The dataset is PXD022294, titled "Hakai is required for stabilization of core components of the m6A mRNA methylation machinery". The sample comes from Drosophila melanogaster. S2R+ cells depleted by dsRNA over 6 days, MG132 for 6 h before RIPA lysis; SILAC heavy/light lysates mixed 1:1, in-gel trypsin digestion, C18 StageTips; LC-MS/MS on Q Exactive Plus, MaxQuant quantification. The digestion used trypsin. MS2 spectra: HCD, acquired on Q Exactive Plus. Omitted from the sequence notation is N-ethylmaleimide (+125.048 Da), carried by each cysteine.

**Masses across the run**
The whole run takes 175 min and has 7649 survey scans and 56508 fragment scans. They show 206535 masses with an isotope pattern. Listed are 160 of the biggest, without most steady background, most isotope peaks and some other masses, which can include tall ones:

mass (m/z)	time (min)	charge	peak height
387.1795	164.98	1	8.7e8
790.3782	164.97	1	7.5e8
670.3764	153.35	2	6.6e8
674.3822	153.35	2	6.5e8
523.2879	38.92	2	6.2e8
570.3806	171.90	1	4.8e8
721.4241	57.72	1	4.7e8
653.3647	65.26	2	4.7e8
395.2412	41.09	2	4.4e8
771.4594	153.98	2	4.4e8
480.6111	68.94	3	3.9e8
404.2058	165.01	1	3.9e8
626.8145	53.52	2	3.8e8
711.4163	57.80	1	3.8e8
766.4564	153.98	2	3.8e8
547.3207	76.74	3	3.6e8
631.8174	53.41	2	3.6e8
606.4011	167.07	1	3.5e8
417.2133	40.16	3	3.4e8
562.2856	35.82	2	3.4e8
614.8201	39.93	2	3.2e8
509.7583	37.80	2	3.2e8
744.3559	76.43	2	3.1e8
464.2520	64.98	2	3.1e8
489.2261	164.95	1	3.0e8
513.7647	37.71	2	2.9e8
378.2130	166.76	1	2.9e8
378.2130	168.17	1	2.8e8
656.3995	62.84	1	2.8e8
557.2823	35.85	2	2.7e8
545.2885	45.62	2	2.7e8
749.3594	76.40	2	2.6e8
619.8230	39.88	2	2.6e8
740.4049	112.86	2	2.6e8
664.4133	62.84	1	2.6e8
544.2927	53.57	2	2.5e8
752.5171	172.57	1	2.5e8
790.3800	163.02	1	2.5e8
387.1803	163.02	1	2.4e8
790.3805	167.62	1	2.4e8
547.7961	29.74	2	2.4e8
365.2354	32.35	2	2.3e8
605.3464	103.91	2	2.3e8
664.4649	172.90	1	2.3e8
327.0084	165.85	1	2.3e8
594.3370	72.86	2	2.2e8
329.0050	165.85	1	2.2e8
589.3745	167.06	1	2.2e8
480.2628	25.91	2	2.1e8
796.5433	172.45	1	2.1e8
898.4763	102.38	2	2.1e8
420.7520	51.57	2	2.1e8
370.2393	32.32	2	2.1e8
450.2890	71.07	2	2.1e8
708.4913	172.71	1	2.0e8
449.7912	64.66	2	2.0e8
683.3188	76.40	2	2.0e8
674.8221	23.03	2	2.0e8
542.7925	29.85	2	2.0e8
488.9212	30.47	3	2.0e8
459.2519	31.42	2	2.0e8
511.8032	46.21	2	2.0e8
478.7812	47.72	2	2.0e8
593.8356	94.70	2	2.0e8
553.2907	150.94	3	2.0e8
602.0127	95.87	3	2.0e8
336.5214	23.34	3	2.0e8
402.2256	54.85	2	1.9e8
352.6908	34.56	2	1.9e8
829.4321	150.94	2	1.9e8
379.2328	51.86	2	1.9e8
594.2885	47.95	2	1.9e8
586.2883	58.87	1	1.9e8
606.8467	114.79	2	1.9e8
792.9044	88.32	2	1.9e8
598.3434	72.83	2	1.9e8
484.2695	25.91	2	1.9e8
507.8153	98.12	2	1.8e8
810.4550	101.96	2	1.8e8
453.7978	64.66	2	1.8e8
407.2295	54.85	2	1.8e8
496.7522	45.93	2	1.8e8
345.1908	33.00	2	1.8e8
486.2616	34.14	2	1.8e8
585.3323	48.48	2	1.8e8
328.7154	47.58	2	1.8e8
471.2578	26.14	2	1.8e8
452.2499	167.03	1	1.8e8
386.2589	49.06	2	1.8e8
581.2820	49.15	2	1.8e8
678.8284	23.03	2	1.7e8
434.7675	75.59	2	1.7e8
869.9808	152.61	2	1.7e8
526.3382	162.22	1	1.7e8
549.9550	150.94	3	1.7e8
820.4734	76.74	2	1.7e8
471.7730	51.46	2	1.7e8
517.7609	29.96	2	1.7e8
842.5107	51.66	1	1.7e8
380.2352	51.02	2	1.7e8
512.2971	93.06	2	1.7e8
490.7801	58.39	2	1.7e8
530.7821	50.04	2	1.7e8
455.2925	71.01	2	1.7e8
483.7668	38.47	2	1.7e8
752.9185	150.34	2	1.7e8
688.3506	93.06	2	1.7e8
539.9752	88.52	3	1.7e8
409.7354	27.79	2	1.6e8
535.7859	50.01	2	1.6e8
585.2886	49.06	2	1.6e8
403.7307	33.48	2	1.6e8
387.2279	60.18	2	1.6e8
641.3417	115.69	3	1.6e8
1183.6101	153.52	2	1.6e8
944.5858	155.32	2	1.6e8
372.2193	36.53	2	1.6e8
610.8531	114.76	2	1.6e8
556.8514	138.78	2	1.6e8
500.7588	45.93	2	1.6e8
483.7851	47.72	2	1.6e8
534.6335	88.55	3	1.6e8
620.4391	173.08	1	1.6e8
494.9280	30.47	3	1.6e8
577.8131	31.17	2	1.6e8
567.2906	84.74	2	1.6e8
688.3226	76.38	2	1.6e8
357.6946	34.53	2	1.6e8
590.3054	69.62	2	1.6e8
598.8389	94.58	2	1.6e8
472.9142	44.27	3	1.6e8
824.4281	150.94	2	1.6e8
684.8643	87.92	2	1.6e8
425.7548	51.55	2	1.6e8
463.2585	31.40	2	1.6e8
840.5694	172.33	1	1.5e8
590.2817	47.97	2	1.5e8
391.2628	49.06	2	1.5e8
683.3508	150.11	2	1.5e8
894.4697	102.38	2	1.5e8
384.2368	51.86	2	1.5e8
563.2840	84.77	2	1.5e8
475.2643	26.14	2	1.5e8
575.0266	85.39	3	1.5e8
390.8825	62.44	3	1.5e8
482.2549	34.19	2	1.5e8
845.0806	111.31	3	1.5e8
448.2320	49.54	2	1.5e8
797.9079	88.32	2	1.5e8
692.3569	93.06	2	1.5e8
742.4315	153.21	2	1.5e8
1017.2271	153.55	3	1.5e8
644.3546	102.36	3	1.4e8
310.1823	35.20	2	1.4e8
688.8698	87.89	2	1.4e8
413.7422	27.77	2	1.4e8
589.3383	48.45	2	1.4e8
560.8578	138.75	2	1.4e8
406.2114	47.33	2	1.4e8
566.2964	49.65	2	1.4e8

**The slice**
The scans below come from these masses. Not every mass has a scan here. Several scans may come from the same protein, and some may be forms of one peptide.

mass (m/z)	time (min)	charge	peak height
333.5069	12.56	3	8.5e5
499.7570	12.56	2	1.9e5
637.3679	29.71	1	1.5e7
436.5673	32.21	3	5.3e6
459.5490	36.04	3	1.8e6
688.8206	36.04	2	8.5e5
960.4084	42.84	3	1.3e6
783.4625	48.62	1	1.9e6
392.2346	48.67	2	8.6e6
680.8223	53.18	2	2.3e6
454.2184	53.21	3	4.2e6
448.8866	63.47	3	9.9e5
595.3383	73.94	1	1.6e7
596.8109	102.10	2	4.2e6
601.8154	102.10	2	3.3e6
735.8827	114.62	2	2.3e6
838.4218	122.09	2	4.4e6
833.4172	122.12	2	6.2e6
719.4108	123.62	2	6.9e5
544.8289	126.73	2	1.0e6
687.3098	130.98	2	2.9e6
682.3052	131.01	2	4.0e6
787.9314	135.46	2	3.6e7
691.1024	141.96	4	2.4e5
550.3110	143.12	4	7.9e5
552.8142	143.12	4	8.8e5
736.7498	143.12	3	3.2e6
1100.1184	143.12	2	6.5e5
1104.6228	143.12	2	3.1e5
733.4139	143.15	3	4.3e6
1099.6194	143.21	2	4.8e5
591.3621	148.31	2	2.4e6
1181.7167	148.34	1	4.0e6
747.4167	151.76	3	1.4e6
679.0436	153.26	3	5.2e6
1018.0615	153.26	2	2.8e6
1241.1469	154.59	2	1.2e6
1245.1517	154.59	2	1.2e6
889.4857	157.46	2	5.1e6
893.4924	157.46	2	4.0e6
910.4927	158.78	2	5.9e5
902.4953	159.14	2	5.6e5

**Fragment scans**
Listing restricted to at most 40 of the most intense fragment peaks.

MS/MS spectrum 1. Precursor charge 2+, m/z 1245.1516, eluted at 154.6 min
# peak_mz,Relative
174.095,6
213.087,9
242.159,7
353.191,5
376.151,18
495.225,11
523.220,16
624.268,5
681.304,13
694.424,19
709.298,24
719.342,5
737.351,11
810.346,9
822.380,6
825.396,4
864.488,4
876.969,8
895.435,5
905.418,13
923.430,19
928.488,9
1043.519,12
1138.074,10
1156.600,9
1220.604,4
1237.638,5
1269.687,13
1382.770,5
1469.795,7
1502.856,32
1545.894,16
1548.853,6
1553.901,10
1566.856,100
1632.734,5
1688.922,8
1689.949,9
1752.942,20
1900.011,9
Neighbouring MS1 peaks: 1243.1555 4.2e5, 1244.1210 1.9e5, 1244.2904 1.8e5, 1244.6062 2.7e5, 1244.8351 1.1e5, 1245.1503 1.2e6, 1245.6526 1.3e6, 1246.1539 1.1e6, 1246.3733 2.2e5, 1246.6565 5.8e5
Proposed sequence: ITPDYFWPSLLIDSM[+15.9949]PLLESK[+8.0142]
ID confidence: confident, 99%
Source protein: Nuclear pore complex protein Nup75 (Nup75, A1YK02)
Fragment matches: internal PD at 213.087, y2 at 242.159, y3-H2O at 353.191, internal PDY at 376.151, internal PDYF at 523.220, y6 at 694.424, internal PDYFW at 709.298, b6-H2O at 719.342, b6 at 737.351, y8-CH4SO at 864.488, y15++ at 876.969, a7 at 895.435, b7-H2O at 905.418, b7 at 923.430, y8 at 928.488, y9 at 1043.519, y19++ at 1138.074, y10 at 1156.600, b10 at 1220.604, y11 at 1269.687, y12 at 1382.770, y13 at 1469.795, y14-CH4SO at 1502.856, y14-H2O at 1548.853, y14 at 1566.856, y15 at 1752.942, y16 at 1900.011

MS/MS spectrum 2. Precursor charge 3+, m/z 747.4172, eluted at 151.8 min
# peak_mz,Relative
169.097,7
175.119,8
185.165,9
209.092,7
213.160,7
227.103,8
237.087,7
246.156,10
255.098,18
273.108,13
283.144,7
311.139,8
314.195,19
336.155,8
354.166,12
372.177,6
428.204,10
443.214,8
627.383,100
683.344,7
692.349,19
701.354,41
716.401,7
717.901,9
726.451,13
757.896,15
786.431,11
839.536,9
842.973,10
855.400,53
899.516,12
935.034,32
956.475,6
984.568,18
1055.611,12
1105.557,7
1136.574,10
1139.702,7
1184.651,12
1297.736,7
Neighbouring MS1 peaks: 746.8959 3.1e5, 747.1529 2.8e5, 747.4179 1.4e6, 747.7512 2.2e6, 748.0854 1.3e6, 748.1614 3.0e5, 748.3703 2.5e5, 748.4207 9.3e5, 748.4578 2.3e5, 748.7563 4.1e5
Proposed sequence: [+42.0106]-ETVAILHHIETDLVPIIER
ID confidence: probable, 85%
Also possible: other - unlikely, 15%
Source protein: Nuclear pore complex protein Nup75 (Nup75, A1YK02)
Fragment matches: y1 at 175.119, internal LV-CO at 185.165, internal LV at 213.160, b2-H2O at 255.098, b2 at 273.108, y5++ at 314.195, b3-H2O at 354.166, b3 at 372.177, b4 at 443.214, y5 at 627.383, b12-H2O++ at 692.349, b12++ at 701.354, y12++ at 717.901, y6 at 726.451, b13++ at 757.896, y13++ at 786.431, y7 at 839.536, y14++ at 842.973, y15++ at 899.516, y16++ at 935.034, y17++ at 984.568, y9 at 1055.611, y10 at 1184.651, y11 at 1297.736

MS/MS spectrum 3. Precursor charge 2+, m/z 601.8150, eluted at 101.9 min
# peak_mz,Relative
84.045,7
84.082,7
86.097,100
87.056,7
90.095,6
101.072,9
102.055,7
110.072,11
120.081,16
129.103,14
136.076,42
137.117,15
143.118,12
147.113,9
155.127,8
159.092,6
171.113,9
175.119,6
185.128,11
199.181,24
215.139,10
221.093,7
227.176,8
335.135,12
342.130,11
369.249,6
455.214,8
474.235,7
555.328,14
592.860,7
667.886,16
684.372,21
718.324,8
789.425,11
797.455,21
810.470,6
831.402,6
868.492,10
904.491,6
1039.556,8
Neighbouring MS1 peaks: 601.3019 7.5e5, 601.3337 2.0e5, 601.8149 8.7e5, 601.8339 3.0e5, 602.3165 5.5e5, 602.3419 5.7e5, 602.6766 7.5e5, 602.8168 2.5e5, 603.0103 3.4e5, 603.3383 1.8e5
Proposed sequence: YGNALEWAIR[+10.0083]
ID confidence: confident, 99%
Source protein: Nuclear pore complex protein Nup75 (Nup75, A1YK02)
Fragment matches: imm. E-H2O at 84.045, imm. L/I at 86.097, imm. N at 87.056, imm. E at 102.055, imm. Y at 136.076, imm. W at 159.092, y1 at 185.128, b2 at 221.093, b3 at 335.135, y3 at 369.249, y4 at 555.328, y5 at 684.372, y6 at 797.455, y7 at 868.492, y9 at 1039.556

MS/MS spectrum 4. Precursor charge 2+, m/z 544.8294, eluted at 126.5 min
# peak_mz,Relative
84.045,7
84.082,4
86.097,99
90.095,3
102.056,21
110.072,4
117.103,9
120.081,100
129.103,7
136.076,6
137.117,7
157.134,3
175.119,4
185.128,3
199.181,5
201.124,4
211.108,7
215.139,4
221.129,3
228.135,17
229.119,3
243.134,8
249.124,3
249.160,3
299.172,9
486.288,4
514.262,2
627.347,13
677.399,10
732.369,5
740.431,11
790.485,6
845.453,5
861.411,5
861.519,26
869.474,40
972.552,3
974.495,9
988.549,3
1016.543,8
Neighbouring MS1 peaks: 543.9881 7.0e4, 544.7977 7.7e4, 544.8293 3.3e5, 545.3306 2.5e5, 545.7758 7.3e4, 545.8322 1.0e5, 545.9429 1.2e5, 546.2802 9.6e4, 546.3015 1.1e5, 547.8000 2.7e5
Proposed sequence: VQAIFELLR
ID confidence: confident, 98%
Source protein: Zinc finger protein weckle (wek, Q9VJN5)
Fragment matches: imm. E-H2O at 84.045, imm. L/I at 86.097, imm. E at 102.056, imm. F at 120.081, internal AI-CO at 157.134, y1 at 175.119, internal AI at 185.128, b2-NH3 at 211.108, internal EL-CO at 215.139, b2 at 228.135, internal EL at 243.134, b3 at 299.172, y8-H2O++ at 486.288, y5 at 677.399, y6 at 790.485, y7 at 861.519, y8-NH3 at 972.552

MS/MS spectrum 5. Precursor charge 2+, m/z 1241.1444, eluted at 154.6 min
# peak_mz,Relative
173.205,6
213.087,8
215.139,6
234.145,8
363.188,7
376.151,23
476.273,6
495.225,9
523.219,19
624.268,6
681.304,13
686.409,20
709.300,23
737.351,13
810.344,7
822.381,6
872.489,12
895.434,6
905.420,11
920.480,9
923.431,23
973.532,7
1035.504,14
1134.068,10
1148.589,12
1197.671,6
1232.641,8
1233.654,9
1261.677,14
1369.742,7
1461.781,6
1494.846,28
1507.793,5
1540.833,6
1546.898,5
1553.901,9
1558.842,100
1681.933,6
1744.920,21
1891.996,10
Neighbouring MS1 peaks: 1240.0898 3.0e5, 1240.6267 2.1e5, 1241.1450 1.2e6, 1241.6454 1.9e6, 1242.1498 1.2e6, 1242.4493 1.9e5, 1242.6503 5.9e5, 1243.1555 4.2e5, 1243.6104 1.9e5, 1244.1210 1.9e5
Against scan 1, this peptide measures about 8.01 Da lighter. Shared peaks include scan 1's b6 and b7. Moved by the same mass: that scan's y2 to 234.145, y6 to 686.409, y8 to 920.480, y9 to 1035.504, y10 to 1148.589.
Proposed sequence: ITPDYFWPSLLIDSM[+15.9949]PLLESK
ID confidence: confident, 99%
Source protein: Nuclear pore complex protein Nup75 (Nup75, A1YK02)
Fragment matches: internal PD at 213.087, b2 at 215.139, y2 at 234.145, y3 at 363.188, internal PDY at 376.151, y4 at 476.273, internal PDYF at 523.219, y6 at 686.409, internal PDYFW at 709.300, b6 at 737.351, a7 at 895.434, b7-H2O at 905.420, y8 at 920.480, b7 at 923.431, y9 at 1035.504, y19++ at 1134.068, y10 at 1148.589, y11-CH4SO at 1197.671, y11 at 1261.677, y13 at 1461.781, y14-CH4SO at 1494.846, y14-H2O at 1540.833, y14 at 1558.842, y15 at 1744.920, y16 at 1891.996

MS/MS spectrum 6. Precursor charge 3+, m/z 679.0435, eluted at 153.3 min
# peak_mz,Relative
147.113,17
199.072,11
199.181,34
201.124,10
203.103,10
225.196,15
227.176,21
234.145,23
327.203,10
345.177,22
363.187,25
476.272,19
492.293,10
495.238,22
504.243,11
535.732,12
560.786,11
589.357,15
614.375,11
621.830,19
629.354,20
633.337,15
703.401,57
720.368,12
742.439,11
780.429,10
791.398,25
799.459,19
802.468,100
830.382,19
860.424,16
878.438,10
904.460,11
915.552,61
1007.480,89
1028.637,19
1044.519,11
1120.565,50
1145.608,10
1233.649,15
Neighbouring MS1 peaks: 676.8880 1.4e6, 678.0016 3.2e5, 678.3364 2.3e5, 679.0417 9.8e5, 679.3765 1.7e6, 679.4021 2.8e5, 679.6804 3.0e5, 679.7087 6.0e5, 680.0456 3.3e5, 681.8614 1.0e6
Proposed sequence: TRDFLSASELLVNLLESK
ID confidence: confident, 99%
Source protein: Nuclear pore complex protein Nup75 (Nup75, A1YK02)
Fragment matches: y1 at 147.113, internal LL-CO at 199.181, internal LS at 201.124, internal LL at 227.176, y2 at 234.145, internal LVN at 327.203, y3-H2O at 345.177, y3 at 363.187, y4 at 476.272, b9-H2O++ at 495.238, b9++ at 504.243, b10++ at 560.786, y5 at 589.357, b5 at 633.337, y6 at 703.401, b6 at 720.368, b14++ at 780.429, y7 at 802.468, b8-H2O at 860.424, b8 at 878.438, y8 at 915.552, b9 at 1007.480, y9 at 1028.637, b10 at 1120.565, b11 at 1233.649

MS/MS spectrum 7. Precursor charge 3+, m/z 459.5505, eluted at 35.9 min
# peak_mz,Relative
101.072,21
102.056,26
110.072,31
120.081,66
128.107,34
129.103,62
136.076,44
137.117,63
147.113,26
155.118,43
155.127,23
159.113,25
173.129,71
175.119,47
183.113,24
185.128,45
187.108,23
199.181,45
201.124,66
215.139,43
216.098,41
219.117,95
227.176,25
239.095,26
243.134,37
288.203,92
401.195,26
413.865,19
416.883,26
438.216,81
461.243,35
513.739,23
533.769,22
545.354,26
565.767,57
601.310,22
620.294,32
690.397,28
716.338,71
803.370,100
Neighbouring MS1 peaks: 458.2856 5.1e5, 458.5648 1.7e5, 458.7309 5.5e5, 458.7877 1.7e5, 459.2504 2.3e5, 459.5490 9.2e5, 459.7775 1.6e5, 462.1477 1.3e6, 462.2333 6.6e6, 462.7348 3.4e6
Proposed sequence: M[+15.9949]VSQLM[+15.9949]DHDLR
ID confidence: probable, 90%
Source protein: Nuclear pore complex protein Nup75 (Nup75, A1YK02)
Fragment matches: imm. Q at 101.072, imm. H at 110.072, y1 at 175.119, b2-CH4SO at 183.113, a2 at 219.117, y2 at 288.203, parent-CH4SO+++ at 438.216, y8-NH3++ at 513.739, y9-CH4SO++ at 533.769, y9++ at 565.767

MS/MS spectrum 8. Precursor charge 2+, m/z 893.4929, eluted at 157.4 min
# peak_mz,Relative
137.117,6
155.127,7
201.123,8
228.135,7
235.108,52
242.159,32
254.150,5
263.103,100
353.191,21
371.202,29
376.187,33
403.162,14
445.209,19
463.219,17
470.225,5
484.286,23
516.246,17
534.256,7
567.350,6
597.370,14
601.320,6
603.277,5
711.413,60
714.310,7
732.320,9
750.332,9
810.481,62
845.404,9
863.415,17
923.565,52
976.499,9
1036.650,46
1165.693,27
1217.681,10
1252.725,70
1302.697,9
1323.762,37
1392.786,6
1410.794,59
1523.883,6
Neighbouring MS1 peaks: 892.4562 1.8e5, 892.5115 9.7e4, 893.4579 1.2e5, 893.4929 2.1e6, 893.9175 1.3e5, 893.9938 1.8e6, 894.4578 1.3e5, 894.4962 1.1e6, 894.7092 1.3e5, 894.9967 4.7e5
Proposed sequence: DFLSASELLVNLLESK[+8.0142]
ID confidence: confident, 99%
Source protein: Nuclear pore complex protein Nup75 (Nup75, A1YK02)
Fragment matches: y1-H2O at 137.117, y1 at 155.127, internal LS at 201.123, internal NL at 228.135, a2 at 235.108, y2 at 242.159, b2 at 263.103, y3-H2O at 353.191, y3 at 371.202, b3 at 376.187, b4-H2O at 445.209, b4 at 463.219, y4 at 484.286, b5-H2O at 516.246, b5 at 534.256, y5 at 597.370, b6-H2O at 603.277, y6 at 711.413, b7-H2O at 732.320, b7 at 750.332, y7 at 810.481, b8-H2O at 845.404, b8 at 863.415, y8 at 923.565, b9 at 976.499, y9 at 1036.650, y10 at 1165.693, y11 at 1252.725, b12 at 1302.697, y12 at 1323.762, y13-H2O at 1392.786, y13 at 1410.794, y14 at 1523.883

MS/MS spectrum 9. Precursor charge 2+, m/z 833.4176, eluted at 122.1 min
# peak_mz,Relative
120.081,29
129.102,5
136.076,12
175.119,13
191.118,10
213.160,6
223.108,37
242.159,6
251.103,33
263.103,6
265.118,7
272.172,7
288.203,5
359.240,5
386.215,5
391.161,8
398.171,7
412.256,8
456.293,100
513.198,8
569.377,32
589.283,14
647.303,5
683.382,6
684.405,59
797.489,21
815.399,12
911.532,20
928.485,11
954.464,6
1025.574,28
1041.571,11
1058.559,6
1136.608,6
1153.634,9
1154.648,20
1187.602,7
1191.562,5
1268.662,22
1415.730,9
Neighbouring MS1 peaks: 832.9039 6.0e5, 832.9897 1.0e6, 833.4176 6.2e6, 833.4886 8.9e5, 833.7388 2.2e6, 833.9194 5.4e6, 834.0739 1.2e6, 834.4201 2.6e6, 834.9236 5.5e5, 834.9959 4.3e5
Proposed sequence: SYFDQNNIDLPALR
ID confidence: confident, 99%
Source protein: Nuclear pore complex protein Nup75 (Nup75, A1YK02)
Fragment matches: imm. F at 120.081, imm. Y at 136.076, y1 at 175.119, a2 at 223.108, b2 at 251.103, internal FD at 263.103, y2 at 288.203, y3 at 359.240, internal FDQ at 391.161, b3 at 398.171, y4 at 456.293, b4 at 513.198, y5 at 569.377, y6 at 684.405, y7 at 797.489, y8 at 911.532, y9 at 1025.574, y10-NH3 at 1136.608, y10 at 1153.634, y11 at 1268.662, y12 at 1415.730

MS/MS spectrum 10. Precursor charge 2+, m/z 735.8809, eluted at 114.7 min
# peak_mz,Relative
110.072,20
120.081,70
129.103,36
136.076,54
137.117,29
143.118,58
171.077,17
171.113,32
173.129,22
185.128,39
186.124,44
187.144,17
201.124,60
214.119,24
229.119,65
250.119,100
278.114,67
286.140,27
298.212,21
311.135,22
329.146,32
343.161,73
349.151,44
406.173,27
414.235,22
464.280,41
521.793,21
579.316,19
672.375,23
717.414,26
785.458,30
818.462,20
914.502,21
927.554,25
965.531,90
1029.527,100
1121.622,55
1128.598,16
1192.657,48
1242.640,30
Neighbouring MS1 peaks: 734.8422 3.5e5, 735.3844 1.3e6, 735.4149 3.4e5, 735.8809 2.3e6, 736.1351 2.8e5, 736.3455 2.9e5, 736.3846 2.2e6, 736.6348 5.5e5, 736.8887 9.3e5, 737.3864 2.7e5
Proposed sequence: VENVDEIM[+15.9949]NLLR[+10.0083]
ID confidence: confident, 99%
Source protein: Nuclear pore complex protein Nup75 (Nup75, A1YK02)
Fragment matches: y1 at 185.128, a2 at 201.124, b2 at 229.119, y2 at 298.212, internal NVD at 329.146, b3 at 343.161, y5 at 672.375, y6 at 785.458, y7 at 914.502, y8-CH4SO at 965.531, y8 at 1029.527, y9 at 1128.598, y10 at 1242.640

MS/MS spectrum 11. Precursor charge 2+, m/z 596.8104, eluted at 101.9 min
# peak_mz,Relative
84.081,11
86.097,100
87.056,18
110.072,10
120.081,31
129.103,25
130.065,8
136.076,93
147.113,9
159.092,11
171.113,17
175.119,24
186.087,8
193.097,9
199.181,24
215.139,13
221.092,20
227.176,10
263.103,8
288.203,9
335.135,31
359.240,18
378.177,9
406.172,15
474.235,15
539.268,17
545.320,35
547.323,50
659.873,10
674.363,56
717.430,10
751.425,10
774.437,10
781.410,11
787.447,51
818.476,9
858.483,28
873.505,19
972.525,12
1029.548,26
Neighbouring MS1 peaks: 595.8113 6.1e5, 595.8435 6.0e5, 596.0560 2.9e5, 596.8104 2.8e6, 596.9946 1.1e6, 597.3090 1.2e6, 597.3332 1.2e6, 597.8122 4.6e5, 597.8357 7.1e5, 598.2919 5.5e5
Relative to scan 3, the neutral mass is about 10.01 Da lighter. The peaks in common include that scan's b2 and b3. Shifted by that mass: scan 3's y1 to 175.119, y3 to 359.240, y4 to 545.320, y5 to 674.363, y6 to 787.447.
Proposed sequence: YGNALEWAIR
ID confidence: confident, 99%
Source protein: Nuclear pore complex protein Nup75 (Nup75, A1YK02)
Fragment matches: imm. L/I at 86.097, imm. N at 87.056, imm. Y at 136.076, imm. W at 159.092, y1 at 175.119, internal NA at 186.087, a2 at 193.097, b2 at 221.092, y2 at 288.203, b3 at 335.135, y3 at 359.240, a4 at 378.177, b4 at 406.172, y4 at 545.320, y5 at 674.363, y6 at 787.447, y7 at 858.483, y8 at 972.525, y9 at 1029.548

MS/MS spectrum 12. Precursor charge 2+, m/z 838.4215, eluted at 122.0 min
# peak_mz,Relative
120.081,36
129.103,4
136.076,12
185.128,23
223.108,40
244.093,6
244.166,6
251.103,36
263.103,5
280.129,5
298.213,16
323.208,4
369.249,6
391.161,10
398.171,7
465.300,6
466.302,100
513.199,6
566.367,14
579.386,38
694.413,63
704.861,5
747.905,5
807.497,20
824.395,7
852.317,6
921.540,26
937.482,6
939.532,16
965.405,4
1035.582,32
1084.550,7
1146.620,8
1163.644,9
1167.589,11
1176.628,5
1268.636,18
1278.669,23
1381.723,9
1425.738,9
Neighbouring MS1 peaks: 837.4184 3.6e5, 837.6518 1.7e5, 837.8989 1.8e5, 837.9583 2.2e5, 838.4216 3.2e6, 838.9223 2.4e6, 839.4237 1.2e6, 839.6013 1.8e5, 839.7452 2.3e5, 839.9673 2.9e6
Against scan 9, the neutral mass is about 10.01 Da heavier. The peaks in common include that scan's b2, b3 and b4. Shifted by that mass: scan 9's y1 to 185.128, y2 to 298.213, y3 to 369.249, y4 to 466.302, y5 to 579.386.
Proposed sequence: SYFDQNNIDLPALR[+10.0083]
ID confidence: confident, 99%
Source protein: Nuclear pore complex protein Nup75 (Nup75, A1YK02)
Fragment matches: imm. F at 120.081, imm. Y at 136.076, y1 at 185.128, a2 at 223.108, internal DQ at 244.093, b2 at 251.103, internal FD at 263.103, y2 at 298.213, y3 at 369.249, internal FDQ at 391.161, b3 at 398.171, y4 at 466.302, b4 at 513.199, y5 at 579.386, y6 at 694.413, y12-NH3++ at 704.861, y7 at 807.497, b7-NH3 at 852.317, y8 at 921.540, b8-NH3 at 965.405, y9 at 1035.582, y10-NH3 at 1146.620, y10 at 1163.644, y11 at 1278.669, y12 at 1425.738

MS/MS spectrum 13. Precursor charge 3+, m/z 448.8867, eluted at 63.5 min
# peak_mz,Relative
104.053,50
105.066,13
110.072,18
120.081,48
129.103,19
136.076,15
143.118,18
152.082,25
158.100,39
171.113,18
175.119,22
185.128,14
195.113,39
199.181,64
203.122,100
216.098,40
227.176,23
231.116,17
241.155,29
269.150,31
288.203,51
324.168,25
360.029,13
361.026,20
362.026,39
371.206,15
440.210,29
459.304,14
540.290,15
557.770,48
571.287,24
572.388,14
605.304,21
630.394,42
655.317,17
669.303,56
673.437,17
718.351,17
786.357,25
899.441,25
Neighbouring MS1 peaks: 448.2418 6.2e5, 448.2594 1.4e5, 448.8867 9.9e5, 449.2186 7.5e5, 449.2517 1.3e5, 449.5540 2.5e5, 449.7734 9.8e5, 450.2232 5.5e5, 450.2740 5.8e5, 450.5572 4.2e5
Proposed sequence: MVSQLMDHDLR
ID confidence: confident, 99%
Source protein: Nuclear pore complex protein Nup75 (Nup75, A1YK02)
Fragment matches: imm. M at 104.053, imm. H at 110.072, y1 at 175.119, a2 at 203.122, b2 at 231.116, y2 at 288.203, y4 at 540.290, y9++ at 557.770, y5 at 655.317, y6 at 786.357, y7 at 899.441

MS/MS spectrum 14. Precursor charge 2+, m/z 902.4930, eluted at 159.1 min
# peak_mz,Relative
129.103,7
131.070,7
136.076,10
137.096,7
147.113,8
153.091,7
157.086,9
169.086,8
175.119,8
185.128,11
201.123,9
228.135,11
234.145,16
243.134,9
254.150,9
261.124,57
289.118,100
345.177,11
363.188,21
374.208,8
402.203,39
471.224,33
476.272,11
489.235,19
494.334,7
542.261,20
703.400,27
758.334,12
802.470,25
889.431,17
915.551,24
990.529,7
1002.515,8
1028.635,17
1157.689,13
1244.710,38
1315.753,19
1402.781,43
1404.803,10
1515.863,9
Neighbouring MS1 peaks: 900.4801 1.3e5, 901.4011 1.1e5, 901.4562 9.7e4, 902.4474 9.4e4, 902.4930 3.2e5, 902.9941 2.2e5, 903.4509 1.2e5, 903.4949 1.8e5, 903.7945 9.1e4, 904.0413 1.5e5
Compared with scan 6, this peptide measures about 231.14 Da lighter. Shared peaks include that scan's y1, y2, y3, y4, y6, y7, y8 and y9. Moved by the same mass: that scan's b5 to 402.203 (b3 here), b6 to 489.235 (b4 here), b10 to 889.431 (b8 here), b11 to 1002.515 (b9 here).
Proposed sequence: [+26.0157]-DFLSASELLVNLLESK
ID confidence: probable, 85%
Also possible: other - unlikely, 15%
Source protein: Nuclear pore complex protein Nup75 (Nup75, A1YK02)
Fragment matches: y1-H2O at 129.103, y1 at 147.113, internal LS at 201.123, internal NL at 228.135, y2 at 234.145, internal EL at 243.134, a2 at 261.124, b2 at 289.118, y3-H2O at 345.177, y3 at 363.188, a3 at 374.208, b3 at 402.203, b4-H2O at 471.224, y4 at 476.272, b4 at 489.235, b5-H2O at 542.261, y6 at 703.400, b7-H2O at 758.334, y7 at 802.470, b8 at 889.431, y8 at 915.551, b9 at 1002.515, y9 at 1028.635, y10 at 1157.689, y11 at 1244.710, y12 at 1315.753, y13 at 1402.781, y14 at 1515.863

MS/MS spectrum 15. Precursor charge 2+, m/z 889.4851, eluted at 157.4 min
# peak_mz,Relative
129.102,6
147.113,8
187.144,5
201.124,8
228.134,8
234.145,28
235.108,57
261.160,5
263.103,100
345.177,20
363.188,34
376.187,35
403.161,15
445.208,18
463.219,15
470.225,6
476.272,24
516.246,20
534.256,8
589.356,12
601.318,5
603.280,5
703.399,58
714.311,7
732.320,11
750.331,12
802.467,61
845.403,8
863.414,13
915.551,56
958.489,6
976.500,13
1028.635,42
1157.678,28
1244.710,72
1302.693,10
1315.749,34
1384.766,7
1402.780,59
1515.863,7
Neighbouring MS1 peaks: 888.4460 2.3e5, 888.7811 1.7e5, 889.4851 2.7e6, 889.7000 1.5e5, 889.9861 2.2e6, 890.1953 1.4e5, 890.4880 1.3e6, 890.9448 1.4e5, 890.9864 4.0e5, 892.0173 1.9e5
Against scan 8, this peptide measures about 8.02 Da lighter. The peaks in common include that scan's b2, b3, b4, b5, b7, b8, b9 and b12. Shifted by that mass: that scan's y1 to 147.113, y2 to 234.145, y3 to 363.188, y4 to 476.272, y5 to 589.356.
Proposed sequence: DFLSASELLVNLLESK
ID confidence: confident, 99%
Source protein: Nuclear pore complex protein Nup75 (Nup75, A1YK02)
Fragment matches: y1-H2O at 129.102, y1 at 147.113, internal LS at 201.124, internal NL at 228.134, y2 at 234.145, a2 at 235.108, internal FL at 261.160, b2 at 263.103, y3-H2O at 345.177, y3 at 363.188, b3 at 376.187, b4-H2O at 445.208, b4 at 463.219, y4 at 476.272, b5-H2O at 516.246, b5 at 534.256, y5 at 589.356, b6-H2O at 603.280, y6 at 703.399, b7-H2O at 732.320, b7 at 750.331, y7 at 802.467, b8-H2O at 845.403, b8 at 863.414, y8 at 915.551, b9-H2O at 958.489, b9 at 976.500, y9 at 1028.635, y10 at 1157.678, y11 at 1244.710, b12 at 1302.693, y12 at 1315.749, y13-H2O at 1384.766, y13 at 1402.780, y14 at 1515.863

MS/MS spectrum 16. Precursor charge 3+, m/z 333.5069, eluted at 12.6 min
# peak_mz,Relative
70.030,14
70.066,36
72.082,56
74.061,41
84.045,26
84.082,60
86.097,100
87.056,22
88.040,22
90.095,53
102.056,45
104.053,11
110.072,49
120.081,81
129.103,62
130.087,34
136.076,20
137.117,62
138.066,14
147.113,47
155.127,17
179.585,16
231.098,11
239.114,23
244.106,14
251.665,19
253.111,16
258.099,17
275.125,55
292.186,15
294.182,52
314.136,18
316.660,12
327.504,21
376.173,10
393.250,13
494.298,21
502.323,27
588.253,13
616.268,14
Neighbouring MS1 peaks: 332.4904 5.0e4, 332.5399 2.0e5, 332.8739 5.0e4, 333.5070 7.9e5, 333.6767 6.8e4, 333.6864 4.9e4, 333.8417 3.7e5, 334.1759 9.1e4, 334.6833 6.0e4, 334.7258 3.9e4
Proposed sequence: HHTETVFK
ID confidence: confident, 99%
Source protein: Nuclear pore complex protein Nup75 (Nup75, A1YK02)
Fragment matches: imm. V at 72.082, y1++ at 74.061, imm. E-H2O at 84.045, imm. K-NH3 at 84.082, imm. E at 102.056, imm. H at 110.072, imm. F at 120.081, y1-H2O at 129.103, y1-NH3 at 130.087, b2++ at 138.066, y1 at 147.113, b3-H2O++ at 179.585, internal TE at 231.098, internal HT at 239.114, b4-H2O++ at 244.106, b4++ at 253.111, b2 at 275.125, y2 at 294.182, parent-H2O+++ at 327.504, b3 at 376.173, y3 at 393.250, y4 at 494.298, b5-H2O at 588.253

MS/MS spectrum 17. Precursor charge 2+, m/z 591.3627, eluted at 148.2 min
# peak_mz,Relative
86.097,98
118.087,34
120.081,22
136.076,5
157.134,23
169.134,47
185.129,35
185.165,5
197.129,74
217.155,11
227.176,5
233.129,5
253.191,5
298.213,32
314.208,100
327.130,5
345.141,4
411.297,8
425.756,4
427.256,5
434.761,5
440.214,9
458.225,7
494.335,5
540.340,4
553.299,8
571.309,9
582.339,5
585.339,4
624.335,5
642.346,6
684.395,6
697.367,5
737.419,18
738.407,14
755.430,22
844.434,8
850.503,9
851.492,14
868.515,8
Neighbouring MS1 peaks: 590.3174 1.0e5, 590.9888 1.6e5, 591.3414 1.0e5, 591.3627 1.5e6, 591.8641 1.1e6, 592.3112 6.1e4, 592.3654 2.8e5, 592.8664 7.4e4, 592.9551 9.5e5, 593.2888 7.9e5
Proposed sequence: ALIIENTLPVV
ID confidence: confident, 99%
Source protein: Nuclear pore complex protein Nup75 (Nup75, A1YK02)
Fragment matches: imm. L/I at 86.097, y1 at 118.087, a2 at 157.134, internal PV-CO at 169.134, b2 at 185.129, internal PV at 197.129, y2 at 217.155, internal LI at 227.176, b3 at 298.213, y3 at 314.208, internal ENT-H2O at 327.130, internal ENT at 345.141, b4 at 411.297, internal IENT at 458.225, b5 at 540.340, b7-H2O at 737.419, b7-NH3 at 738.407, b7 at 755.430, b8-H2O at 850.503, b8-NH3 at 851.492, b8 at 868.515

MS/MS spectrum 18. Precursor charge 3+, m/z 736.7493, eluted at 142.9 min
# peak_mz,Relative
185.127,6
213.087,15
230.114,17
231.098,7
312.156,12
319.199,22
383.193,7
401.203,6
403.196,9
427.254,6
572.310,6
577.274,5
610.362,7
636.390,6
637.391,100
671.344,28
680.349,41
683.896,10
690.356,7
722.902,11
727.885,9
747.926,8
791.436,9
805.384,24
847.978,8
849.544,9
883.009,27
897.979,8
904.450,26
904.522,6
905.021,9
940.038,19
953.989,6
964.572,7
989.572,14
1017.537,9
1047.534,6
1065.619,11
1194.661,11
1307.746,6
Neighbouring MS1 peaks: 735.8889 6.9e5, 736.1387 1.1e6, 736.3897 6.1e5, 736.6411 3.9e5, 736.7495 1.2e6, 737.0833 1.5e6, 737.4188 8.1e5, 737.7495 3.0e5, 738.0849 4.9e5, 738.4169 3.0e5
Proposed sequence: ETVAILHHIETDLVPIIER[+10.0083]
ID confidence: confident, 99%
Source protein: Nuclear pore complex protein Nup75 (Nup75, A1YK02)
Fragment matches: y1 at 185.127, b2-H2O at 213.087, b2 at 231.098, b3-H2O at 312.156, y5++ at 319.199, b4-H2O at 383.193, b4 at 401.203, y3 at 427.254, b10++ at 572.310, y5 at 637.391, b12-H2O++ at 671.344, b12++ at 680.349, y12++ at 722.902, b13-H2O++ at 727.885, y13++ at 791.436, y14++ at 847.978, y7 at 849.544, y15++ at 904.522, y15++ M+1 at 905.021, y16++ at 940.038, y8 at 964.572, y17++ at 989.572, y9 at 1065.619, y10 at 1194.661, y11 at 1307.746

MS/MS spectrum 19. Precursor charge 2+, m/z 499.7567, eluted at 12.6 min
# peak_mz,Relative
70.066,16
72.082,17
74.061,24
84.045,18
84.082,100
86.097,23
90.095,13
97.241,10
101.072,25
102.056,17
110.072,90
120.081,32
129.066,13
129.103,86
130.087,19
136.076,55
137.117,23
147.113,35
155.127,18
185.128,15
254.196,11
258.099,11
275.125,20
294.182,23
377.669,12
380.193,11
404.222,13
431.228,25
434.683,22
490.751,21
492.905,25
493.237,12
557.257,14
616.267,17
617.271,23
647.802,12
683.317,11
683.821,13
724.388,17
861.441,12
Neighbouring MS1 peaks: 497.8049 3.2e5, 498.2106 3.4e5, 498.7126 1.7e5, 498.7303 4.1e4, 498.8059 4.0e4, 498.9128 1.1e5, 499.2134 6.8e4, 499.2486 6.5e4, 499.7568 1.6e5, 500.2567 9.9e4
The same neutral mass as scan 16, at another charge and at about the same time. Recurring here: scan 16's b2, y1 and y2.
Proposed sequence: HHTETVFK
ID confidence: confident, 98%
Source protein: Nuclear pore complex protein Nup75 (Nup75, A1YK02)
Fragment matches: imm. V at 72.082, imm. T at 74.061, imm. E-H2O at 84.045, imm. K-NH3 at 84.082, imm. E at 102.056, imm. H at 110.072, imm. F at 120.081, y1-H2O at 129.103, y1-NH3 at 130.087, y1 at 147.113, b2 at 275.125, y2 at 294.182, y7++ at 431.228, parent-H2O++ at 490.751, y6 at 724.388, y7 at 861.441

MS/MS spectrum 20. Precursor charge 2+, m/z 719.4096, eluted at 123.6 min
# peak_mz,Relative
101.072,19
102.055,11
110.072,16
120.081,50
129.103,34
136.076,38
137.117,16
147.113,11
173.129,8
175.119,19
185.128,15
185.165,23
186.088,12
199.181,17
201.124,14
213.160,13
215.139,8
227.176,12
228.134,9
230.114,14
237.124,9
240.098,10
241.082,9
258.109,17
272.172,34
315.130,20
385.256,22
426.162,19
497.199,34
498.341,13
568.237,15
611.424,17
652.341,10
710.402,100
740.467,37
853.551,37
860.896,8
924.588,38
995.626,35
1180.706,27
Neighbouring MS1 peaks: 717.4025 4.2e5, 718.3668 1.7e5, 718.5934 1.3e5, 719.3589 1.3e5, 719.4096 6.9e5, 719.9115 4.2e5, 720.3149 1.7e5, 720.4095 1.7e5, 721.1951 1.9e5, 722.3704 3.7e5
Proposed sequence: QEGQAAIELLLPR
ID confidence: confident, 99%
Source protein: Nuclear pore complex protein Nup75 (Nup75, A1YK02)
Fragment matches: a1 at 101.072, imm. E at 102.055, y1 at 175.119, internal AI at 185.128, internal GQ at 186.088, internal LL-CO at 199.181, internal LL at 227.176, a2 at 230.114, b2-H2O at 240.098, b2-NH3 at 241.082, b2 at 258.109, y2 at 272.172, b3 at 315.130, y3 at 385.256, b4-NH3 at 426.162, b5-NH3 at 497.199, y4 at 498.341, b6-NH3 at 568.237, y5 at 611.424, parent-H2O++ at 710.402, y6 at 740.467, y7 at 853.551, y8 at 924.588, y9 at 995.626, y11 at 1180.706

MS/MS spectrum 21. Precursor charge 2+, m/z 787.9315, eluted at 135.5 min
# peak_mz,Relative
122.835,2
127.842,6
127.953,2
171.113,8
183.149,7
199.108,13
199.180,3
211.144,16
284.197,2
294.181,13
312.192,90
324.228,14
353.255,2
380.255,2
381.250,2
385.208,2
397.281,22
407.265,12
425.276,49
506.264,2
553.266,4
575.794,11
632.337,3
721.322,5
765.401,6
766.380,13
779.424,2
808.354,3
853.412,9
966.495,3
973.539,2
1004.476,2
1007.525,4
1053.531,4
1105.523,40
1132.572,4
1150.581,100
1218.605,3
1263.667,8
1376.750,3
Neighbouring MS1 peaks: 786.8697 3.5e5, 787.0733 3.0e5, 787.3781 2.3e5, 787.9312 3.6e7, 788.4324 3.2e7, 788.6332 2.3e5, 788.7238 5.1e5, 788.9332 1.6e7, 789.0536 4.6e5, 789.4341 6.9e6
Proposed sequence: unknown

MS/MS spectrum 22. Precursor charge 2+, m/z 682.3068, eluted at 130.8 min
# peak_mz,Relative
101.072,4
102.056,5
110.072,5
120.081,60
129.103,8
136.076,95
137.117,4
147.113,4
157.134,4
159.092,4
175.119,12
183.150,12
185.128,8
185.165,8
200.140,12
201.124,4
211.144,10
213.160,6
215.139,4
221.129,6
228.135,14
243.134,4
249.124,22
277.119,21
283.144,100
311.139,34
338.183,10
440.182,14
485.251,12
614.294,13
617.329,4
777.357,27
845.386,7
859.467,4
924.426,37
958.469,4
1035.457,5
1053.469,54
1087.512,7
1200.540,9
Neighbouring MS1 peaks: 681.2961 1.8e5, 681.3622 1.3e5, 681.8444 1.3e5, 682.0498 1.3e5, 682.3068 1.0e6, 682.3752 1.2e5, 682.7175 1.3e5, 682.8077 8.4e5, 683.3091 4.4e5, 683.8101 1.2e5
Proposed sequence: YFEFYEFYR
ID confidence: confident, 99%
Source protein: Nuclear pore complex protein Nup75 (Nup75, A1YK02)
Fragment matches: imm. E at 102.056, imm. F at 120.081, imm. Y at 136.076, y1 at 175.119, internal FE-CO at 249.124, internal FE at 277.119, a2 at 283.144, b2 at 311.139, y2 at 338.183, b3 at 440.182, y3 at 485.251, y4 at 614.294, y5 at 777.357, y6 at 924.426, y7-H2O at 1035.457, y7 at 1053.469, y8 at 1200.540

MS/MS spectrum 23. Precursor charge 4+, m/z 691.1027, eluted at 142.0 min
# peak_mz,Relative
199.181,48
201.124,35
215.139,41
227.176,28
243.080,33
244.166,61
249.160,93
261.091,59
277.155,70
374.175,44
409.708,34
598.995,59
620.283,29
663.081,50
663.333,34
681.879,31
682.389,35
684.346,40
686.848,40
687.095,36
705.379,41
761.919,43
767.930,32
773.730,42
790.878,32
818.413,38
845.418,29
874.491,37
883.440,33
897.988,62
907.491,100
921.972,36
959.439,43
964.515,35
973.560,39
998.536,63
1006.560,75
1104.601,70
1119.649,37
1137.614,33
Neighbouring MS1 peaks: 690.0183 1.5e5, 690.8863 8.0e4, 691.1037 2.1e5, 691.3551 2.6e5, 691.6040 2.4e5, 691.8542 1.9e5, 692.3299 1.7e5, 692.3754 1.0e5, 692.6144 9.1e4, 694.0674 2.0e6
Proposed sequence: LNDTHWFSTHLIDLIHHCGQLK[+8.0142]
ID confidence: likely, 75%
Also possible: other - unlikely, 25%
Source protein: Nuclear pore complex protein Nup75 (Nup75, A1YK02), if the peptide is right
Fragment matches: y6++ at 409.708, b10++ at 620.283, parent-NH3++++ at 686.848, parent-NH3++++ M+1 at 687.095, y11++ at 705.379, y12++ at 761.919, b13++ at 790.878, y6 at 818.413, y20+++ at 845.418, y21+++ at 883.440

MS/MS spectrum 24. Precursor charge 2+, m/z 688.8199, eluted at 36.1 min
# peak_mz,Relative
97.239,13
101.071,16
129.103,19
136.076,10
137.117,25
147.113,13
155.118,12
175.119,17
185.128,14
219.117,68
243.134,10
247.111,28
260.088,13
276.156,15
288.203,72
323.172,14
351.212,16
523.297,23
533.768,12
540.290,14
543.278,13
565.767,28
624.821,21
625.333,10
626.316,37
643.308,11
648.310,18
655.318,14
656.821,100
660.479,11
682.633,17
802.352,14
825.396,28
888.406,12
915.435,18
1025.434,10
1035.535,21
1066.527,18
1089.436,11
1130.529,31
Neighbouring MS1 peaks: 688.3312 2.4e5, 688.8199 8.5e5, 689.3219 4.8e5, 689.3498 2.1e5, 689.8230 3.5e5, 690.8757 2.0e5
Same neutral mass as scan 7, in a different charge state and at about the same time. The peaks in common include scan 7's y1, y2 and y9++.
Proposed sequence: M[+15.9949]VSQLM[+15.9949]DHDLR
ID confidence: confident, 99%
Source protein: Nuclear pore complex protein Nup75 (Nup75, A1YK02)
Fragment matches: imm. Q at 101.071, y1 at 175.119, a2 at 219.117, b2 at 247.111, y2 at 288.203, y9-CH4SO++ at 533.768, y4 at 540.290, y9++ at 565.767, y5 at 655.318, parent-CH4SO++ at 656.821, y6 at 802.352, y7 at 915.435, b9-CH4SO at 1025.434, y9-CH4SO at 1066.527, b9 at 1089.436, y9 at 1130.529

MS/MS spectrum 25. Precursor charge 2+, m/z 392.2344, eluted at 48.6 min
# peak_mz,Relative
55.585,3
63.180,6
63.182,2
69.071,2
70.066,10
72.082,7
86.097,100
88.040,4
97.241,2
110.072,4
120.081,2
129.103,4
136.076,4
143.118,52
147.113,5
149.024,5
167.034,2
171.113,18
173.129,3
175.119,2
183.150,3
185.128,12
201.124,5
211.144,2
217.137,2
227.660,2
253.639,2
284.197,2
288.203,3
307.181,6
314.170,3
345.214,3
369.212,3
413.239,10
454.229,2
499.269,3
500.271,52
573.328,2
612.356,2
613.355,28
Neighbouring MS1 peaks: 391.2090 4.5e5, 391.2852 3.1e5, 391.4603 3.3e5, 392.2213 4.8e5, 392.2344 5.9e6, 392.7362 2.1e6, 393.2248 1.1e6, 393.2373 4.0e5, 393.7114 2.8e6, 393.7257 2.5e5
Proposed sequence: GLISVER[+10.0083]
ID confidence: confident, 98%
Source protein: Nuclear pore complex protein Nup75 (Nup75, A1YK02)
Fragment matches: imm. V at 72.082, imm. L/I at 86.097, a2 at 143.118, b2 at 171.113, internal IS-CO at 173.129, y1 at 185.128, internal IS at 201.124, b3 at 284.197, y5++ at 307.181, y2 at 314.170, y3 at 413.239, y4 at 500.271, y5 at 613.355

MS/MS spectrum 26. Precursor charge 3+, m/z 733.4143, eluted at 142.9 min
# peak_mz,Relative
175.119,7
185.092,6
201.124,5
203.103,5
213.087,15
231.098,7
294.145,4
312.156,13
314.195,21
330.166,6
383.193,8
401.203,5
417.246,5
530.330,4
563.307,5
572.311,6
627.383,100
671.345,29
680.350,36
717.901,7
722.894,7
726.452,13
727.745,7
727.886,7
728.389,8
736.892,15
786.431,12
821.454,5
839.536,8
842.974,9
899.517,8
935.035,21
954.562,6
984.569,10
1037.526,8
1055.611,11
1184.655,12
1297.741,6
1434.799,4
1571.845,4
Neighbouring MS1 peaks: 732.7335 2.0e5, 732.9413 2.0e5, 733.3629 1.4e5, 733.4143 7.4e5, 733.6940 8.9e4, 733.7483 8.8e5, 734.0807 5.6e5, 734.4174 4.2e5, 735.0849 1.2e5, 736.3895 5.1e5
Against scan 18, the neutral mass is about 10.00 Da lighter. The peaks in common include scan 18's b2, b4, b10++ and b12++. Shifted by that mass, divided by the ion's charge: that scan's y1 to 175.119, y3 to 417.246, y5++ to 314.195, y7 to 839.536, y8 to 954.562.
Proposed sequence: ETVAILHHIETDLVPIIER
ID confidence: confident, 99%
Source protein: Nuclear pore complex protein Nup75 (Nup75, A1YK02)
Fragment matches: y1 at 175.119, internal TV at 201.124, a2 at 203.103, b2-H2O at 213.087, b2 at 231.098, b3-H2O at 312.156, y5++ at 314.195, b3 at 330.166, b4-H2O at 383.193, b4 at 401.203, y3 at 417.246, y4 at 530.330, b10-H2O++ at 563.307, b10++ at 572.311, b12-H2O++ at 671.345, b12++ at 680.350, y12++ at 717.901, y6 at 726.452, b13-H2O++ at 727.886, b13-H2O++ M+1 at 728.389, b13++ at 736.892, b14++ at 786.431, y7 at 839.536, y14++ at 842.974, y15++ at 899.517, y16++ at 935.035, y8 at 954.562, y17++ at 984.569, y9 at 1055.611, y10 at 1184.655, y11 at 1297.741, y12 at 1434.799, b14 at 1571.845

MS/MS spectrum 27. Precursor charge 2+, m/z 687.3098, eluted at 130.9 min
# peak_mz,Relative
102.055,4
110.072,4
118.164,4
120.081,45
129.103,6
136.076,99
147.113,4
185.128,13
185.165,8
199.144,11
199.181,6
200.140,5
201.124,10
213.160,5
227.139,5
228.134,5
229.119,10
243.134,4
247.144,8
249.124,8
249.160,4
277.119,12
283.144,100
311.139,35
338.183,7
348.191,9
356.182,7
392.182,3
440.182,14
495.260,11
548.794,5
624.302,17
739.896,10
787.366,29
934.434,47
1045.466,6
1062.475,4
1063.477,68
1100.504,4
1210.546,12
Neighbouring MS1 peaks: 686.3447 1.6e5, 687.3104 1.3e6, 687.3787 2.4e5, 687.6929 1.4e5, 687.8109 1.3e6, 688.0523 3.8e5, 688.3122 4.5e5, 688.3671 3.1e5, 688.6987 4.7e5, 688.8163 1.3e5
Compared with scan 22, this peptide measures about 10.01 Da heavier. Recurring here: scan 22's b2 and b3. Moved by the same mass: that scan's y1 to 185.128, y2 to 348.191, y3 to 495.260, y4 to 624.302, y5 to 787.366.
Proposed sequence: YFEFYEFYR[+10.0083]
ID confidence: confident, 99%
Source protein: Nuclear pore complex protein Nup75 (Nup75, A1YK02)
Fragment matches: imm. E at 102.055, imm. F at 120.081, imm. Y at 136.076, y1 at 185.128, internal FE-CO at 249.124, internal FE at 277.119, a2 at 283.144, b2 at 311.139, y2 at 348.191, b3 at 440.182, y3 at 495.260, y4 at 624.302, y5 at 787.366, y6 at 934.434, y7-H2O at 1045.466, y7 at 1063.477, y8 at 1210.546

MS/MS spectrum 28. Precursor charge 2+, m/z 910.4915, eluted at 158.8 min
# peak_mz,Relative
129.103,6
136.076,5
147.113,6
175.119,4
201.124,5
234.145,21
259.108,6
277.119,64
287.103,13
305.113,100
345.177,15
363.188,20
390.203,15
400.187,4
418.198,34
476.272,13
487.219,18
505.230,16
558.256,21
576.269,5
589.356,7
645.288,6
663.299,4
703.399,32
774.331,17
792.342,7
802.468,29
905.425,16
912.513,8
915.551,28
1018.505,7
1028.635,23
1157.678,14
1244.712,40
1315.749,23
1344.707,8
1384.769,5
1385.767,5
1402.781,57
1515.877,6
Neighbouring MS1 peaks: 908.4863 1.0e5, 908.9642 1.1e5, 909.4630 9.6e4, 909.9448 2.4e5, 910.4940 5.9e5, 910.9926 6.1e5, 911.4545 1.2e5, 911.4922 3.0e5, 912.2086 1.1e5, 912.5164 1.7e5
Relative to scan 15, this peptide measures about 42.01 Da heavier. Recurring here: scan 15's y7, y8, y9, y10, y11, y12, y13 and y14. Moved by the same mass: that scan's b2 to 305.113, b3 to 418.198, b4 to 505.230, b5 to 576.269, b7 to 792.342.
Proposed sequence: [+42.0106]-DFLSASELLVNLLESK
ID confidence: probable, 85%
Also possible: other - unlikely, 15%
Source protein: Nuclear pore complex protein Nup75 (Nup75, A1YK02)
Fragment matches: y1-H2O at 129.103, y1 at 147.113, internal LS at 201.124, y2 at 234.145, a2 at 277.119, b2-H2O at 287.103, b2 at 305.113, y3-H2O at 345.177, y3 at 363.188, a3 at 390.203, b3-H2O at 400.187, b3 at 418.198, y4 at 476.272, b4-H2O at 487.219, b4 at 505.230, b5-H2O at 558.256, b5 at 576.269, y5 at 589.356, b6-H2O at 645.288, b6 at 663.299, y6 at 703.399, b7-H2O at 774.331, b7 at 792.342, y7 at 802.468, b8 at 905.425, y8 at 915.551, b9 at 1018.505, y9 at 1028.635, y10 at 1157.678, y11 at 1244.712, y12 at 1315.749, b12 at 1344.707, y13-H2O at 1384.769, y13-H2O M+1 at 1385.767, y13 at 1402.781, y14 at 1515.877

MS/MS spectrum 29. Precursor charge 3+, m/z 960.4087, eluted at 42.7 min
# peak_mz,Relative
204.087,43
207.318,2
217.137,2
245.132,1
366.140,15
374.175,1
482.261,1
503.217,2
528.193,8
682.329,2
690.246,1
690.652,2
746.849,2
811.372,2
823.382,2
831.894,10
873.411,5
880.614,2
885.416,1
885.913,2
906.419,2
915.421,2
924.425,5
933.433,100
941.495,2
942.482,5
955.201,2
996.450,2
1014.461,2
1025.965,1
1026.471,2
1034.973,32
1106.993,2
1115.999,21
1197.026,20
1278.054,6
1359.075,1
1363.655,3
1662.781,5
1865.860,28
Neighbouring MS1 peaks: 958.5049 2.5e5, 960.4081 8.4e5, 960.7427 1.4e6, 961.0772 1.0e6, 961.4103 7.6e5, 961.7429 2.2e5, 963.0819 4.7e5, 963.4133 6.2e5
Proposed sequence: no confident match

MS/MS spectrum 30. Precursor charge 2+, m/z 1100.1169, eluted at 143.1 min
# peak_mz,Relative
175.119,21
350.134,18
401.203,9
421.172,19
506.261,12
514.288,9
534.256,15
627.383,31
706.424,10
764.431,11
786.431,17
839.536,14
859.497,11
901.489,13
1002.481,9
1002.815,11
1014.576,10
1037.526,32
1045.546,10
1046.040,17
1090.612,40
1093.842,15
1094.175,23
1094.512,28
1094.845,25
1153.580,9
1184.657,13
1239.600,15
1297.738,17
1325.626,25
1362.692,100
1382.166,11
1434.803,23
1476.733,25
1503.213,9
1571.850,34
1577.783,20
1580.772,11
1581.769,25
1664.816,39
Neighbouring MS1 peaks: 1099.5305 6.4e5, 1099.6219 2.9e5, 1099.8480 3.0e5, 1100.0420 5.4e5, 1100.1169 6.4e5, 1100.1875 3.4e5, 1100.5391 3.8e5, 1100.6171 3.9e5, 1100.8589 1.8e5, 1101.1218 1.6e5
Proposed sequence: ETVAILHHIETDLVPIIER isolated at M+1
ID confidence: confident, 99%
Source protein: Nuclear pore complex protein Nup75 (Nup75, A1YK02)
Fragment matches: y1 at 175.119, b4 at 401.203, b5 at 514.288, b7 at 764.431, b14++ at 786.431, y7 at 839.536, b8 at 901.489, b9 at 1014.576, parent-H2O++ at 1090.612, y10 at 1184.657, y11 at 1297.738, y12 at 1434.803, b14 at 1571.850

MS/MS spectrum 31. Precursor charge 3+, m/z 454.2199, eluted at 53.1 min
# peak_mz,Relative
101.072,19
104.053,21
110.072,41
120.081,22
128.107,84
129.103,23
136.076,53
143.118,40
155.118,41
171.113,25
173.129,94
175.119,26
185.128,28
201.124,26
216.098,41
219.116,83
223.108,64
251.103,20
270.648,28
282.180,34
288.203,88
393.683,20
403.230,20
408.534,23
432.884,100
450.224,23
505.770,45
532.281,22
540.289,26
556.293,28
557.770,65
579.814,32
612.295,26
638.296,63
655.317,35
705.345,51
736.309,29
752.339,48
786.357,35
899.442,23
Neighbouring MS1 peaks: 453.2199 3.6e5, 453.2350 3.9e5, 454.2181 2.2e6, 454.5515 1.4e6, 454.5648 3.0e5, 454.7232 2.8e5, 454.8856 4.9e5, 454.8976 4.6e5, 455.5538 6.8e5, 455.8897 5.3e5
Compared with scan 24, this peptide measures about 15.99 Da lighter. The peaks in common include scan 24's y1, y2, y4 and y5. Shifted by that mass, divided by the ion's charge: scan 24's y6 to 786.357, y7 to 899.442, y9++ to 557.770.
Proposed sequence: M[+15.9949]VSQLMDHDLR
ID confidence: confident, 99%
Source protein: Nuclear pore complex protein Nup75 (Nup75, A1YK02)
Fragment matches: imm. Q at 101.072, imm. M at 104.053, imm. H at 110.072, y1 at 175.119, a2 at 219.116, y4++ at 270.648, y2 at 288.203, y6++ at 393.683, y3 at 403.230, parent-CH4SO+++ at 432.884, y7++ at 450.224, y4 at 540.289, y9++ at 557.770, y5-NH3 at 638.296, y5 at 655.317, y6 at 786.357, y7 at 899.442

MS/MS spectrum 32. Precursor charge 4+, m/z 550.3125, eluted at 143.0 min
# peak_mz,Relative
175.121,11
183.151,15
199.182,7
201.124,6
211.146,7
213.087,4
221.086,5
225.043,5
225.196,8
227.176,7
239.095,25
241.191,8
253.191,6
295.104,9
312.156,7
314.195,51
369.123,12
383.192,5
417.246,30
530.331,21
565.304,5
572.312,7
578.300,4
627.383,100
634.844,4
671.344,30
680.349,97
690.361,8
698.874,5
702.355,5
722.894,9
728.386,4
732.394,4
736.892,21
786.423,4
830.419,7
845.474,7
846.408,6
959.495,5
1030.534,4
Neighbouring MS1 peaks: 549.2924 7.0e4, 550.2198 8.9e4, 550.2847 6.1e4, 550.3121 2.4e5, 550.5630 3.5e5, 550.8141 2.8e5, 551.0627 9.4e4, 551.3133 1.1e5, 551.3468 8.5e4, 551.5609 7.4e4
The same neutral mass as scan 26, in a different charge state and at about the same time. Recurring here: that scan's b10++, b12++, b13++, b14++, y1, y3, y4 and y5++.
Proposed sequence: ETVAILHHIETDLVPIIER
ID confidence: probable, 90%
Source protein: Nuclear pore complex protein Nup75 (Nup75, A1YK02)
Fragment matches: y1 at 175.121, internal PI-CO at 183.151, internal IL-CO at 199.182, internal TV at 201.124, internal PI at 211.146, b2-H2O at 213.087, internal IL at 227.176, b3-H2O at 312.156, y5++ at 314.195, b4-H2O at 383.192, y3 at 417.246, y4 at 530.331, b10++ at 572.312, b12-H2O++ at 671.344, b12++ at 680.349, b13++ at 736.892, b14++ at 786.423

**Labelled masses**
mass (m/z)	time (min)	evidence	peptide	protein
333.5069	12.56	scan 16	HHTETVFK	Nup75
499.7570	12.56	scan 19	HHTETVFK	Nup75
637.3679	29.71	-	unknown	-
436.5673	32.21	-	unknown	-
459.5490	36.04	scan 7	M[+15.9949]VSQLM[+15.9949]DHDLR	Nup75
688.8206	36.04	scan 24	M[+15.9949]VSQLM[+15.9949]DHDLR	Nup75
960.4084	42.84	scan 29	unknown	-
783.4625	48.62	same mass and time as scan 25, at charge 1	GLISVER[+10.0083]	Nup75
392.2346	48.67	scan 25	GLISVER[+10.0083]	Nup75
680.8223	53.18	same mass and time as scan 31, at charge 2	M[+15.9949]VSQLMDHDLR	Nup75
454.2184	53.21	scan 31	M[+15.9949]VSQLMDHDLR	Nup75
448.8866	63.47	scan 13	MVSQLMDHDLR	Nup75
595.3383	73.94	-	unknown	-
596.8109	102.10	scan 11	YGNALEWAIR	Nup75
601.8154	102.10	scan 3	YGNALEWAIR[+10.0083]	Nup75
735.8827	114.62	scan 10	VENVDEIM[+15.9949]NLLR[+10.0083]	Nup75
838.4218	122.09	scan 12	SYFDQNNIDLPALR[+10.0083]	Nup75
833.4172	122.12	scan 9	SYFDQNNIDLPALR	Nup75
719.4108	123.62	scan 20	QEGQAAIELLLPR	Nup75
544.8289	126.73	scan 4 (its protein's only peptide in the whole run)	VQAIFELLR	wek (rests on one peptide)
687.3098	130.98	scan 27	YFEFYEFYR[+10.0083]	Nup75
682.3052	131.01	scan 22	YFEFYEFYR	Nup75
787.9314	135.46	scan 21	unknown	-
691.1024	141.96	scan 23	LNDTHWFSTHLIDLIHHCGQLK[+8.0142] (uncertain)	Nup75, if the peptide is right
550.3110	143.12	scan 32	ETVAILHHIETDLVPIIER	Nup75
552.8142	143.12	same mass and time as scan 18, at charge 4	ETVAILHHIETDLVPIIER[+10.0083]	Nup75
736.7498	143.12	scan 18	ETVAILHHIETDLVPIIER[+10.0083]	Nup75
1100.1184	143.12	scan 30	ETVAILHHIETDLVPIIER isolated at M+1	Nup75
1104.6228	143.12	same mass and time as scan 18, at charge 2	ETVAILHHIETDLVPIIER[+10.0083]	Nup75
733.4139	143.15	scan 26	ETVAILHHIETDLVPIIER	Nup75
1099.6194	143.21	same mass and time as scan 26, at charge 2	ETVAILHHIETDLVPIIER	Nup75
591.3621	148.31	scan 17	ALIIENTLPVV	Nup75
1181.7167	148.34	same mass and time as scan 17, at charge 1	ALIIENTLPVV	Nup75
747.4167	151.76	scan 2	[+42.0106]-ETVAILHHIETDLVPIIER	Nup75
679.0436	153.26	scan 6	TRDFLSASELLVNLLESK	Nup75
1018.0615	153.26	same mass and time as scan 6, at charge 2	TRDFLSASELLVNLLESK	Nup75
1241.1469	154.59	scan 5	ITPDYFWPSLLIDSM[+15.9949]PLLESK	Nup75
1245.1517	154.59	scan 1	ITPDYFWPSLLIDSM[+15.9949]PLLESK[+8.0142]	Nup75
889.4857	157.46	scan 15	DFLSASELLVNLLESK	Nup75
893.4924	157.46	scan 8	DFLSASELLVNLLESK[+8.0142]	Nup75
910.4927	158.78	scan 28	[+42.0106]-DFLSASELLVNLLESK	Nup75
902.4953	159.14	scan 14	[+26.0157]-DFLSASELLVNLLESK	Nup75

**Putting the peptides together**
- Scans 1, 2, 3, 5, 6, 7, 8, 9, 10, 11, 12, 13, 14, 15, 16, 17, 18, 19, 20, 22, 24, 25, 26, 27, 28, 30, 31 and 32: 13 peptides of Nuclear pore complex protein Nup75 (Nup75, A1YK02). These scans cover residues 349-359, 390-403, 433-445, 465-471, 487-496, 545-592, 600-618, 626-633, 637-648 and 658-668 of its 668 residues. Scan 23 may belong here too.